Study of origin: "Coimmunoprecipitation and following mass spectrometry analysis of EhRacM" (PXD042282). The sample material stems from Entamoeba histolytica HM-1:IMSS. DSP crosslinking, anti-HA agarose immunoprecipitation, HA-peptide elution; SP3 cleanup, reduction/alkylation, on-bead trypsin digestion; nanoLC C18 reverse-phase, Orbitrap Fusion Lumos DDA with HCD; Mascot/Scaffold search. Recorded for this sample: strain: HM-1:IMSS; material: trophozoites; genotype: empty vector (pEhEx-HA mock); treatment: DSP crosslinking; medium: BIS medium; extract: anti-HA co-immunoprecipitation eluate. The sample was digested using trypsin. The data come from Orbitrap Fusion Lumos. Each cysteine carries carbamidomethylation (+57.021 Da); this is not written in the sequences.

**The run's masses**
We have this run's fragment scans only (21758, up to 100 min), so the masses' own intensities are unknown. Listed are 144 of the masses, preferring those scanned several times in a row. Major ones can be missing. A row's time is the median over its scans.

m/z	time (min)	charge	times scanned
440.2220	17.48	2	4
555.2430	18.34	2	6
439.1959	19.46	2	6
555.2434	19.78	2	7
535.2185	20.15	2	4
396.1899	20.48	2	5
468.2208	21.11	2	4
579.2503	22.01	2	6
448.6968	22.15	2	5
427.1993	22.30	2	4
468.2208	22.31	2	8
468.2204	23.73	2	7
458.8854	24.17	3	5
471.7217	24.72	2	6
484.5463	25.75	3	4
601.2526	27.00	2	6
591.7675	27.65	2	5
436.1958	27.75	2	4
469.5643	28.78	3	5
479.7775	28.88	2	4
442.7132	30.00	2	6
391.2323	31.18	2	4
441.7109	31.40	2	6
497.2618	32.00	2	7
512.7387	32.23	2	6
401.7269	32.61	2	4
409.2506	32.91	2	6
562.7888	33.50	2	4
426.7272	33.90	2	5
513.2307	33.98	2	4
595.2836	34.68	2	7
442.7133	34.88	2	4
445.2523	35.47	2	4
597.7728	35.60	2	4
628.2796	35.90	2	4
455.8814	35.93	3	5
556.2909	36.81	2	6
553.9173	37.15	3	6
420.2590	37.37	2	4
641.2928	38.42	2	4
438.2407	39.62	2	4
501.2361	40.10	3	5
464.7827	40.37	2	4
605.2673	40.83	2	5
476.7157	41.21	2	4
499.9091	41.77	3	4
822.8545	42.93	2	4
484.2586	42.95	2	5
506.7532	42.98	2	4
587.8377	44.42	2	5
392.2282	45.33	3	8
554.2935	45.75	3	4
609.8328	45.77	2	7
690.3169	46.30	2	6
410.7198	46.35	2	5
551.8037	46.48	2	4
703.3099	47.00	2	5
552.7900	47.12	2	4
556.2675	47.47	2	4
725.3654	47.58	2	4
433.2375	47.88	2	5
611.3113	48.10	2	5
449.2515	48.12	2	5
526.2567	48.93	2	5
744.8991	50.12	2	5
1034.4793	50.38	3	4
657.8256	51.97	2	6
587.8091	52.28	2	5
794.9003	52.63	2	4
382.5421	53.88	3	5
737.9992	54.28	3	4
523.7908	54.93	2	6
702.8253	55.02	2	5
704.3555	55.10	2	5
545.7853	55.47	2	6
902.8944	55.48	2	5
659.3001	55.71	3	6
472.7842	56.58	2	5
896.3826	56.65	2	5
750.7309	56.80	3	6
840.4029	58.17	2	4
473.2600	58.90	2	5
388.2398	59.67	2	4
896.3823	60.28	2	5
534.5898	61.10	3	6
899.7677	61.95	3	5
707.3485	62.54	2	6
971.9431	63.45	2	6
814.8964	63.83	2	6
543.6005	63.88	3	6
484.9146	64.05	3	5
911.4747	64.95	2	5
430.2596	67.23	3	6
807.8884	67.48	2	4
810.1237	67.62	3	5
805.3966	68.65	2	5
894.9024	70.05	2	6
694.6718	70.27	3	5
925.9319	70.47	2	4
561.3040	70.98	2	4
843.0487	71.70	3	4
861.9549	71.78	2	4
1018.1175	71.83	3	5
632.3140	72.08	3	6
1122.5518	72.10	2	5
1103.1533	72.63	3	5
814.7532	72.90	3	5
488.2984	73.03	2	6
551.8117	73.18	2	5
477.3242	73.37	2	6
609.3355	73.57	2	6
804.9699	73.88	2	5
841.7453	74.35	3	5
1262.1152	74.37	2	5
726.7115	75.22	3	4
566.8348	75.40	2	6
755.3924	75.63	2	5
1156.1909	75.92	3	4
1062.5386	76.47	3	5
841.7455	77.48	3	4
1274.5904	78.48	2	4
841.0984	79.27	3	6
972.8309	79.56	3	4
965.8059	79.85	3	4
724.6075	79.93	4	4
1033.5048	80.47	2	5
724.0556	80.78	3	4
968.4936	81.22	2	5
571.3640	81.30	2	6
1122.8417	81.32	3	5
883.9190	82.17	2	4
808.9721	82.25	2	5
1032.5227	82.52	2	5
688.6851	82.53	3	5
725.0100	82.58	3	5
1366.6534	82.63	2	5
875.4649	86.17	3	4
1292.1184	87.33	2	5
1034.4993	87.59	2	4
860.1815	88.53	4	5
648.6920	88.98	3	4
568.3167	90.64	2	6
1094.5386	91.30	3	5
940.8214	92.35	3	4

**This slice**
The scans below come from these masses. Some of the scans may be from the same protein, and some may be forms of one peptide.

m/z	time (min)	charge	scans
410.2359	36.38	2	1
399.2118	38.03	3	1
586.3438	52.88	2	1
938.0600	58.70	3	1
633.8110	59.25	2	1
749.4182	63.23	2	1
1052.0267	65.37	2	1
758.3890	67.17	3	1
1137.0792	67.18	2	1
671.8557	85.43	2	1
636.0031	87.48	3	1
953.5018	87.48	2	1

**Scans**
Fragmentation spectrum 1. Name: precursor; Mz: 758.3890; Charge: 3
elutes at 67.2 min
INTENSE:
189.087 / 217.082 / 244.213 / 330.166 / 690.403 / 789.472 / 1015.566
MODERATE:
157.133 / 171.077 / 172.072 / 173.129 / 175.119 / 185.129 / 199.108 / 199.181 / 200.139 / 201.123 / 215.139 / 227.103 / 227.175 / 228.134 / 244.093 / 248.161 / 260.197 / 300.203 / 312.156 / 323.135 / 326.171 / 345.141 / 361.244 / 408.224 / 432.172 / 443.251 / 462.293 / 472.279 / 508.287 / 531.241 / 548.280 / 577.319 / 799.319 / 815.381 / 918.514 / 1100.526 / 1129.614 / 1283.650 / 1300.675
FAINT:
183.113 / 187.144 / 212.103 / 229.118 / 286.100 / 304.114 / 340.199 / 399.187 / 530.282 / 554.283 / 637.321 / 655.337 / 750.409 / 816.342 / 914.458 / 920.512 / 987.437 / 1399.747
Potential peptides: {"SELLSTDQVGNNPEVIDTITK": "99%"}
Annotated peaks: 172.072 [int GN] | 173.129 [int LS-CO] | 183.113 [int LS-H2O] | 187.144 [int TI-CO] | 189.087 [a2+] | 199.108 [int PE-CO] | 199.181 [int LL-CO] | 200.139 [int QV-CO] | 201.123 [int LS] | 212.103 [int NP] | 215.139 [int TI] | 217.082 [b2+] | 227.103 [int PE] | 227.175 [int LL] | 228.134 [int QV] | 229.118 [int EV] | 244.093 [int DQ] | 248.161 [y2+] | 304.114 [int STD] | 312.156 [b3-H2O+] | 326.171 [int PEV] | 330.166 [b3+] | 345.141 [int TDQ] | 361.244 [y3+] | 432.172 [int STDQ] | 443.251 [b4+] | 462.293 [y4+] | 508.287 [y9++] | 530.282 [b5+] | 554.283 [int PEVID] | 577.319 [y5+] | 690.403 [y6+] | 789.472 [y7+] | 918.514 [y8+] | 1015.566 [y9+] | 1129.614 [y10+] | 1283.650 [y12-NH3+] | 1300.675 [y12+] | 1399.747 [y13+]

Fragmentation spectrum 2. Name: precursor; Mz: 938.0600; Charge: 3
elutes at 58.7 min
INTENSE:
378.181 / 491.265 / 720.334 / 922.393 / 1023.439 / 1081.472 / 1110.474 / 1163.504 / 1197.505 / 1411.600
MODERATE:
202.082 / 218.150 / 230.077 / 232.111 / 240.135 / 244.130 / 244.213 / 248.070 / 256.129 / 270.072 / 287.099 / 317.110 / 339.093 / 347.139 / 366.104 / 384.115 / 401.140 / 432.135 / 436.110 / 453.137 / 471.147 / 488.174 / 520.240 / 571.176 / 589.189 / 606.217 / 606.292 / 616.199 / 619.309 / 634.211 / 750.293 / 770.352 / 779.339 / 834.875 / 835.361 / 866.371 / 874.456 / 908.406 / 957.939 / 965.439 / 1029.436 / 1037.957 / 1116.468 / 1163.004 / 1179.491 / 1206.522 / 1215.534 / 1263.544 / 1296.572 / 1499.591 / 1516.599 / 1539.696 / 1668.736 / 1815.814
Potential peptides: {"GNDNSYSCVFEKDVSSTSDNDICAK": "99%"}
Annotated peaks: 202.082 [int NS] | 218.150 [y2+] | 230.077 [int ND] | 244.130 [int KD] | 248.070 [int SC] | 270.072 [b3-NH3+] | 287.099 [b3+] | 317.110 [int DNS] | 347.139 [int SCV] | 378.181 [y3+] | 384.115 [b4-NH3+] | 401.140 [b4+] | 432.135 [int SDND] | 471.147 [b5-NH3+] | 488.174 [b5+] | 491.265 [y4+] | 520.240 [int FEKD] | 606.292 [y5+] | 634.211 [b6-NH3+] | 720.334 [y6+] | 750.293 [b13-NH3++] | 770.352 [y14++] | 834.875 [y15++] | 835.361 [y7+] | 908.406 [y16++] | 922.393 [y8+] | 957.939 [y17++] | 1023.439 [y9+] | 1029.436 [y18-NH3++] | 1037.957 [y18++] | 1081.472 [y19++] | 1110.474 [y10+] | 1163.004 [y20++] | 1163.504 [y20++ 13C] | 1179.491 [y11-H2O+] | 1197.505 [y11+] | 1206.522 [y21++] | 1263.544 [y22++] | 1296.572 [y12+] | 1411.600 [y13+] | 1516.599 [b13+] | 1539.696 [y14+] | 1668.736 [y15+] | 1815.814 [y16+]

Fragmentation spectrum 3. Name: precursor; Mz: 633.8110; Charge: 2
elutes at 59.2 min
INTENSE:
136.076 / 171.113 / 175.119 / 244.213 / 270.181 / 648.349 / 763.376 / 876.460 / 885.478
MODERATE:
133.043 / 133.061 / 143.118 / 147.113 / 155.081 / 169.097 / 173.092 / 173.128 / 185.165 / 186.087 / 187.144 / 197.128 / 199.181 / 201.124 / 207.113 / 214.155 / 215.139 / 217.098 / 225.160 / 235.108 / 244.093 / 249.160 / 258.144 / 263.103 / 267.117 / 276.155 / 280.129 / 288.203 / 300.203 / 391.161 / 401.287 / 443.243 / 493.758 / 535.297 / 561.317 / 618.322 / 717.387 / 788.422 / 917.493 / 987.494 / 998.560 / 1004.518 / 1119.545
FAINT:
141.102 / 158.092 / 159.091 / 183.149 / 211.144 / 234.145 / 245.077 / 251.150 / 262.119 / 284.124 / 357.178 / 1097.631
Potential peptides: {"FDQIDSCLIR": "99%"}
Annotated peaks: 133.043 [imm C(cam)] | 158.092 [y1-NH3+] | 175.119 [y1+] | 235.108 [a2+] | 244.093 [int DQ] | 263.103 [b2+] | 288.203 [y2+] | 357.178 [int DQI] | 391.161 [b3+] | 401.287 [y3+] | 493.758 [y8-H2O++] | 561.317 [y4+] | 648.349 [y5+] | 763.376 [y6+] | 876.460 [y7+] | 987.494 [y8-NH3+] | 1004.518 [y8+] | 1119.545 [y9+]

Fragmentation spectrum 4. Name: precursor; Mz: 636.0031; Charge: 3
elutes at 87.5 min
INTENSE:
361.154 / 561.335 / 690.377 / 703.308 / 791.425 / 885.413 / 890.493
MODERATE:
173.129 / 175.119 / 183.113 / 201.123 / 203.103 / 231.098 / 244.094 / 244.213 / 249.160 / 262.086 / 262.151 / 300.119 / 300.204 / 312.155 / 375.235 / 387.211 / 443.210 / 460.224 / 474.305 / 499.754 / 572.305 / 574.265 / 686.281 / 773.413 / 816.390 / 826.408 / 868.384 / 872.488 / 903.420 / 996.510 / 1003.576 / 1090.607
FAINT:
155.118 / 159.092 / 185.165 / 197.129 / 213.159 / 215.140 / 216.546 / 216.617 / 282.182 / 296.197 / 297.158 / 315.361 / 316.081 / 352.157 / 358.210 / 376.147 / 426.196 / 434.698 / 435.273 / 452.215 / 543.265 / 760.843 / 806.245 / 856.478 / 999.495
Potential peptides: {"M[Oxidation]NVVNELSIVTESVLSR": "99%"}
Annotated peaks: 173.129 [int LS-CO] | 175.119 [y1+] | 183.113 [int LS-H2O] | 185.165 [int IV-CO] | 201.123 [int LS] | 203.103 [int TE-CO] | 213.159 [int IV] | 231.098 [int TE] | 244.094 [int NE] | 262.086 [b2+] | 262.151 [y2+] | 358.210 [y3-NH3+] | 361.154 [b3+] | 375.235 [y3+] | 387.211 [y7-H2O++] | 460.224 [b4+] | 474.305 [y4+] | 561.335 [y5+] | 574.265 [b5+] | 686.281 [b6-NH3+] | 690.377 [y6+] | 703.308 [b6+] | 791.425 [y7+] | 816.390 [b7+] | 872.488 [y8-H2O+] | 885.413 [b8-H2O+] | 890.493 [y8+] | 903.420 [b8+] | 1003.576 [y9+] | 1090.607 [y10+]

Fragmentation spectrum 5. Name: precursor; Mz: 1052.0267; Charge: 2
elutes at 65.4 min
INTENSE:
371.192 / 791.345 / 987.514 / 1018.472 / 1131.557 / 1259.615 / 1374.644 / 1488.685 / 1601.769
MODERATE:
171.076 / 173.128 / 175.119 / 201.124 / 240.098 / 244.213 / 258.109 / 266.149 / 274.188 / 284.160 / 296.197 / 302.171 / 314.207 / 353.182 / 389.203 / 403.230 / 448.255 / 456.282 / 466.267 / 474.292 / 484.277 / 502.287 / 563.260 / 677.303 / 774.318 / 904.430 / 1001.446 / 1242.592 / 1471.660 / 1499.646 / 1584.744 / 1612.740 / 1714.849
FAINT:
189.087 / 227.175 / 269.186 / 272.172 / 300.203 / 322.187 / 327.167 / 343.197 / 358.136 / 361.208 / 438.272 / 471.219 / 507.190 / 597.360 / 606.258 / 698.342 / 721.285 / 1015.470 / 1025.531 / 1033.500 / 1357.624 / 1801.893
Potential peptides: {"LSTSIINDQLNINNCEVR": "99%"}
Annotated peaks: 171.076 [int ST-H2O] | 173.128 [a2+] | 175.119 [y1+] | 189.087 [int ST] | 201.124 [b2+] | 227.175 [int II] | 274.188 [y2+] | 284.160 [b3-H2O+] | 296.197 [int SII-H2O] | 302.171 [b3+] | 314.207 [int SII] | 358.136 [int NDQ] | 361.208 [a4+] | 371.192 [b4-H2O+] | 389.203 [b4+] | 403.230 [y3+] | 471.219 [int INDQ] | 474.292 [a5+] | 484.277 [b5-H2O+] | 502.287 [b5+] | 563.260 [y4+] | 597.360 [b6-H2O+] | 677.303 [y5+] | 774.318 [y6-NH3+] | 791.345 [y6+] | 904.430 [y7+] | 1001.446 [y8-NH3+] | 1018.472 [y8+] | 1131.557 [y9+] | 1242.592 [y10-NH3+] | 1259.615 [y10+] | 1357.624 [y11-NH3+] | 1374.644 [y11+] | 1471.660 [y12-NH3+] | 1488.685 [y12+] | 1584.744 [y13-NH3+] | 1601.769 [y13+] | 1714.849 [y14+] | 1801.893 [y15+]

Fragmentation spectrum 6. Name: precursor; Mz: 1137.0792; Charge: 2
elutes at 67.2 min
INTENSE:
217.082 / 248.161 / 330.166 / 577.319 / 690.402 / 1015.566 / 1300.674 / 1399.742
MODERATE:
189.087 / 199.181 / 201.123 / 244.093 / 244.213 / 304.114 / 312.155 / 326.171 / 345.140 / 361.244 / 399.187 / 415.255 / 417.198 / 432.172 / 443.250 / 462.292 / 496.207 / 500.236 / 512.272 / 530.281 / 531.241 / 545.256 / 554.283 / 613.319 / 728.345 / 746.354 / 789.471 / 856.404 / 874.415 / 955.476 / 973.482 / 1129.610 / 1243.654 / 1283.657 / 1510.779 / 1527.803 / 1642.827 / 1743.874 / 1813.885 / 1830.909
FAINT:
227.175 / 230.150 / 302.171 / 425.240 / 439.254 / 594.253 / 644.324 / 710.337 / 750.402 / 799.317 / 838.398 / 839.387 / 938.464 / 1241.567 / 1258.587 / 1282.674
Same neutral mass as scan 1, at another charge and at about the same time. Shared peaks include that scan's y4+, y5+, y6+, y7+, y9+, y10+, y12+ and y13+.
Potential peptides: {"SELLSTDQVGNNPEVIDTITK": "99%"}
Annotated peaks: 189.087 [a2+] | 199.181 [int LL-CO] | 201.123 [int LS] | 217.082 [b2+] | 227.175 [int LL] | 230.150 [y2-H2O+] | 244.093 [int DQ] | 248.161 [y2+] | 302.171 [a3+] | 304.114 [int STD] | 312.155 [b3-H2O+] | 326.171 [int PEV] | 330.166 [b3+] | 345.140 [int TDQ] | 361.244 [y3+] | 415.255 [a4+] | 417.198 [int LSTD] | 425.240 [b4-H2O+] | 432.172 [int STDQ] | 439.254 [int PEVI] | 443.250 [b4+] | 462.292 [y4+] | 512.272 [b5-H2O+] | 530.281 [b5+] | 554.283 [int PEVID] | 577.319 [y5+] | 613.319 [b6-H2O+] | 690.402 [y6+] | 728.345 [b7-H2O+] | 746.354 [b7+] | 789.471 [y7+] | 856.404 [b8-H2O+] | 874.415 [b8+] | 955.476 [b9-H2O+] | 973.482 [b9+] | 1015.566 [y9+] | 1129.610 [y10+] | 1241.567 [b12-NH3+] | 1243.654 [y11+] | 1258.587 [b12+] | 1282.674 [y12-H2O+] | 1283.657 [y12-NH3+] | 1300.674 [y12+] | 1399.742 [y13+] | 1510.779 [y14-NH3+] | 1527.803 [y14+] | 1642.827 [y15+] | 1743.874 [y16+] | 1813.885 [y17-NH3+] | 1830.909 [y17+]

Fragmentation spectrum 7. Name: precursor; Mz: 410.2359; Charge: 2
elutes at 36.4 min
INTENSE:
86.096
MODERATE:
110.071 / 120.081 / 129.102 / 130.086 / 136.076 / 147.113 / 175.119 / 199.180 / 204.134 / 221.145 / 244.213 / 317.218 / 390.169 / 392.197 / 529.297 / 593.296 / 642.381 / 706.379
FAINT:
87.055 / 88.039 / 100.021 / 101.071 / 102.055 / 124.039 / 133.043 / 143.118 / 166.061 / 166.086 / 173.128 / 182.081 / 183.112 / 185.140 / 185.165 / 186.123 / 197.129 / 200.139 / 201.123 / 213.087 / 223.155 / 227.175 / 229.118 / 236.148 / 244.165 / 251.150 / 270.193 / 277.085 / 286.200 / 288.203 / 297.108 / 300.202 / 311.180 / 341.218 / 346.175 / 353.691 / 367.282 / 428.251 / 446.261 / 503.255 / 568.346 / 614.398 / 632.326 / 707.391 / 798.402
Potential peptides: {"IIM[Oxidation]ELGK": "99%"}
Annotated peaks: 86.096 [imm L/I] | 102.055 [imm E] | 129.102 [y1-H2O+] | 130.086 [y1-NH3+] | 147.113 [y1+] | 186.123 [y2-H2O+] | 199.180 [a2+] | 204.134 [y2+] | 227.175 [b2+] | 277.085 [int M[Oxidation]E] | 317.218 [y3+] | 353.691 [y6++] | 390.169 [int IM[Oxidation]E] | 428.251 [y4-H2O+] | 446.261 [y4+] | 503.255 [b4+] | 529.297 [y5-CH4SO+] | 593.296 [y5+] | 642.381 [y6-CH4SO+] | 706.379 [y6+]

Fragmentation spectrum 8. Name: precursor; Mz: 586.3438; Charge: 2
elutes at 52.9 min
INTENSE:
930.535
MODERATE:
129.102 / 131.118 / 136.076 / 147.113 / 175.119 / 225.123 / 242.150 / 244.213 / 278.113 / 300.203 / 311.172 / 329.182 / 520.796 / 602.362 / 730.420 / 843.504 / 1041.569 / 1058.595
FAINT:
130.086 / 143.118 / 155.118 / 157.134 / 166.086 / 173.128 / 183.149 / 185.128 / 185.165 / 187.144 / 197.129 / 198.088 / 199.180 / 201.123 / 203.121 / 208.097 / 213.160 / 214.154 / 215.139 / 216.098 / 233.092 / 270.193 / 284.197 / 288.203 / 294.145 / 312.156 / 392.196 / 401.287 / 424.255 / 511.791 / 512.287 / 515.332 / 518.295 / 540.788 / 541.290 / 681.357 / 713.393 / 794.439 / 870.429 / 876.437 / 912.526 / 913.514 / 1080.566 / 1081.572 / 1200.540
Potential peptides: {"IQSLQSNILR": "99%"}
Annotated peaks: 173.128 [int SL-CO] | 175.119 [y1+] | 198.088 [int QS-H2O] | 201.123 [int SL] | 214.154 [a2+] | 216.098 [int QS] | 225.123 [b2-NH3+] | 242.150 [b2+] | 270.193 [y2-H2O+] | 288.203 [y2+] | 311.172 [b3-H2O+] | 312.156 [b3-NH3+] | 329.182 [b3+] | 401.287 [y3+] | 424.255 [b4-H2O+] | 515.332 [y4+] | 520.796 [y9-H2O++] | 602.362 [y5+] | 713.393 [y6-NH3+] | 730.420 [y6+] | 843.504 [y7+] | 912.526 [y8-H2O+] | 913.514 [y8-NH3+] | 930.535 [y8+] | 1041.569 [y9-NH3+] | 1058.595 [y9+]

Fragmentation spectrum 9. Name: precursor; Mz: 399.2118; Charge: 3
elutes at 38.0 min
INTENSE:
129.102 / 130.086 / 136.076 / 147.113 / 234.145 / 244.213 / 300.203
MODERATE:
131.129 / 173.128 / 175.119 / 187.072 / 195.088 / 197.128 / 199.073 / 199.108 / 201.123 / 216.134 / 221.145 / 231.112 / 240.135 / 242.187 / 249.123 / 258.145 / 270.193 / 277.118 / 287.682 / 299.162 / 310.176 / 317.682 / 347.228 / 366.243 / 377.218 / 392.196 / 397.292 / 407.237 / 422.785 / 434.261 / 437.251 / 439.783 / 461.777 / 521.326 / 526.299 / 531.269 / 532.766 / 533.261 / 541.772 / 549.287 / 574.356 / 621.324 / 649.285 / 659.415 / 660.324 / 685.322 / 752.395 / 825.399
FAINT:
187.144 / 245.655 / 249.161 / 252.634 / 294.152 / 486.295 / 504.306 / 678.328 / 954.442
Potential peptides: {"IKEFEDSISK": "99%"}
Annotated peaks: 129.102 [y1-H2O+] | 130.086 [y1-NH3+] | 147.113 [y1+] | 216.134 [y2-H2O+] | 234.145 [y2+] | 242.187 [b2+] | 347.228 [y3+] | 434.261 [y4+] | 532.766 [y9-H2O++] | 533.261 [y9-NH3++] | 541.772 [y9++] | 549.287 [y5+] | 660.324 [y6-H2O+] | 678.328 [y6+] | 825.399 [y7+] | 954.442 [y8+]

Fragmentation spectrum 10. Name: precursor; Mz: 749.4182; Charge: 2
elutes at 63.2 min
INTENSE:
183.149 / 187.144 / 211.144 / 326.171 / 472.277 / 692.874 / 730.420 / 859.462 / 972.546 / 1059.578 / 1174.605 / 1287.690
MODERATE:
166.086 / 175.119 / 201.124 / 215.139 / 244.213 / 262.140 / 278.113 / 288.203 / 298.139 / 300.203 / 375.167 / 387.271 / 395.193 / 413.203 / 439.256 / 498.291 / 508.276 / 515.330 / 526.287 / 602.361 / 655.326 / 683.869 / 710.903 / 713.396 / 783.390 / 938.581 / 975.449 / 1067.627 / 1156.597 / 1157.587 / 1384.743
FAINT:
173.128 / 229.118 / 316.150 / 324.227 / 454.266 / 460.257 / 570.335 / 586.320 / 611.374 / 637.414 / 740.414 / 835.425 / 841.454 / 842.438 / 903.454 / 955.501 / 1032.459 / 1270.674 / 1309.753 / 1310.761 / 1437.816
Potential peptides: {"IPLDSIEQSQVLR": "99%"}
Annotated peaks: 173.128 [int SI-CO] | 175.119 [y1+] | 183.149 [a2+] | 201.124 [int SI] | 211.144 [b2+] | 229.118 [int LD] | 288.203 [y2+] | 298.139 [int LDS-H2O] | 316.150 [int LDS] | 324.227 [b3+] | 326.171 [int PLD] | 387.271 [y3+] | 413.203 [int PLDS] | 439.256 [b4+] | 498.291 [a5+] | 508.276 [b5-H2O+] | 515.330 [y4+] | 526.287 [b5+] | 602.361 [y5+] | 655.326 [int PLDSIE] | 683.869 [y12-H2O++] | 692.874 [y12++] | 713.396 [y6-NH3+] | 730.420 [y6+] | 740.414 [precursor-H2O++] | 841.454 [y7-H2O+] | 842.438 [y7-NH3+] | 859.462 [y7+] | 972.546 [y8+] | 1059.578 [y9+] | 1156.597 [y10-H2O+] | 1157.587 [y10-NH3+] | 1174.605 [y10+] | 1287.690 [y11+] | 1384.743 [y12+]

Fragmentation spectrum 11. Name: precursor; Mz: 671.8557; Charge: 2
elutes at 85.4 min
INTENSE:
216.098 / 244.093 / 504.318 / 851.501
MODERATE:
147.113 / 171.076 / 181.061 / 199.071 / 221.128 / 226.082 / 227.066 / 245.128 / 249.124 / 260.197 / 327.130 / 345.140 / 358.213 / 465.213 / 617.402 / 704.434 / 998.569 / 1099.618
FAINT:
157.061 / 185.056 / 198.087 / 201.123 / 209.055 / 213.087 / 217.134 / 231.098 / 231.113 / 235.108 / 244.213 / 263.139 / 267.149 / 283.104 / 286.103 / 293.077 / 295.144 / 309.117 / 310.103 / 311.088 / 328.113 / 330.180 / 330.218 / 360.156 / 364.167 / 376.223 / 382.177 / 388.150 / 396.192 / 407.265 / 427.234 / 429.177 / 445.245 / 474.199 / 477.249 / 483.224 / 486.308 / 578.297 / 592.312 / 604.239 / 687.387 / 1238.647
Potential peptides: {"NETFFSIPFIK": "99%"}
Annotated peaks: 147.113 [y1+] | 201.123 [int SI] | 213.087 [int ET-H2O] | 216.098 [a2+] | 217.134 [int PF-CO] | 221.128 [int TF-CO] | 226.082 [b2-H2O+] | 227.066 [b2-NH3+] | 231.098 [int ET] | 231.113 [int TF-H2O] | 235.108 [int FS] | 244.093 [b2+] | 245.128 [int PF] | 249.124 [int TF] | 260.197 [y2+] | 267.149 [int FF-CO] | 295.144 [int FF] | 327.130 [b3-H2O+] | 328.113 [b3-NH3+] | 345.140 [b3+] | 358.213 [int IPF] | 364.167 [int FFS-H2O] | 382.177 [int FFS] | 396.192 [int TFF] | 407.265 [y3+] | 445.245 [int FSIP] | 474.199 [b4-H2O+] | 483.224 [int TFFS] | 486.308 [y4-H2O+] | 504.318 [y4+] | 617.402 [y5+] | 704.434 [y6+] | 851.501 [y7+] | 998.569 [y8+] | 1099.618 [y9+]

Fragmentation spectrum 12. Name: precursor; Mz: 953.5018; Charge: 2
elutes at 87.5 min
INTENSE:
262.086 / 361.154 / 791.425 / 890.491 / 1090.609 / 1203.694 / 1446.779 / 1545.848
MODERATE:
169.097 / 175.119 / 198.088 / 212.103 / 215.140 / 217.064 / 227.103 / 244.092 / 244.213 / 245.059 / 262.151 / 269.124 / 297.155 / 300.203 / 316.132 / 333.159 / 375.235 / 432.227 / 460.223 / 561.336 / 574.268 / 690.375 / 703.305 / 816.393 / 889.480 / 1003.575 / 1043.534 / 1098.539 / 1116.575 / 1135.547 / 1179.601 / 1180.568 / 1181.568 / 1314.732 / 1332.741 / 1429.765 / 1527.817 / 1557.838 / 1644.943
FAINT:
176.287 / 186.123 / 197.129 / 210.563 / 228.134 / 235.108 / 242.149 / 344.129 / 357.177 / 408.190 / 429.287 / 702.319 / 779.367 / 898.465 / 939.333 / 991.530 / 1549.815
The same neutral mass as scan 4, at another charge and at about the same time. The peaks in common include that scan's y2+, y3+, y5+, y6+, y7+, y8+, y9+ and y10+.
Potential peptides: {"M[Oxidation]NVVNELSIVTESVLSR": "99%"}
Annotated peaks: 175.119 [y1+] | 198.088 [b2-CH4SO+] | 244.092 [int NE] | 245.059 [b2-NH3+] | 262.086 [b2+] | 262.151 [y2+] | 297.155 [b3-CH4SO+] | 333.159 [a3+] | 344.129 [b3-NH3+] | 357.177 [int NEL] | 361.154 [b3+] | 375.235 [y3+] | 432.227 [a4+] | 460.223 [b4+] | 561.336 [y5+] | 574.268 [b5+] | 690.375 [y6+] | 703.305 [b6+] | 791.425 [y7+] | 816.393 [b7+] | 890.491 [y8+] | 1003.575 [y9+] | 1090.609 [y10+] | 1203.694 [y11+] | 1314.732 [y12-H2O+] | 1332.741 [y12+] | 1429.765 [y13-NH3+] | 1446.779 [y13+] | 1545.848 [y14+]

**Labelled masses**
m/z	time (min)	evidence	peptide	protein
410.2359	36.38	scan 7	IIM[Oxidation]ELGK	Nuclear pore protein (C4M060)
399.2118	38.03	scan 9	IKEFEDSISK	Nuclear pore protein (C4M060)
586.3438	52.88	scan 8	IQSLQSNILR	Nuclear pore protein (C4M060)
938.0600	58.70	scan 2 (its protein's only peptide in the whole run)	GNDNSYSCVFEKDVSSTSDNDICAK	Galactose-specific adhesin 170kD subunit, putative (B1N559) (rests on one peptide)
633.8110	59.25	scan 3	FDQIDSCLIR	Nuclear pore protein (C4M060)
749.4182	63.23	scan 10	IPLDSIEQSQVLR	Nuclear pore protein (C4M060)
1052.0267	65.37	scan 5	LSTSIINDQLNINNCEVR	Nuclear pore protein (C4M060)
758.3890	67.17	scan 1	SELLSTDQVGNNPEVIDTITK	Nuclear pore protein (C4M060)
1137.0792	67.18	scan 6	SELLSTDQVGNNPEVIDTITK	Nuclear pore protein (C4M060)
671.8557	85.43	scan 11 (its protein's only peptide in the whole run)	NETFFSIPFIK	Uncharacterized protein (C4MAS3) (rests on one peptide)
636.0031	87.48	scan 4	M[Oxidation]NVVNELSIVTESVLSR	Nuclear pore protein (C4M060)
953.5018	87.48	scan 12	M[Oxidation]NVVNELSIVTESVLSR	Nuclear pore protein (C4M060)

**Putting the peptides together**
- Scans 1, 3, 4, 5, 6, 7, 8, 9, 10 and 12: 8 peptides of Nuclear pore protein (EHI_021460, C4M060). These scans cover residues 173-203, 367-376, 488-515, 557-573 and 618-637 of its 708 residues.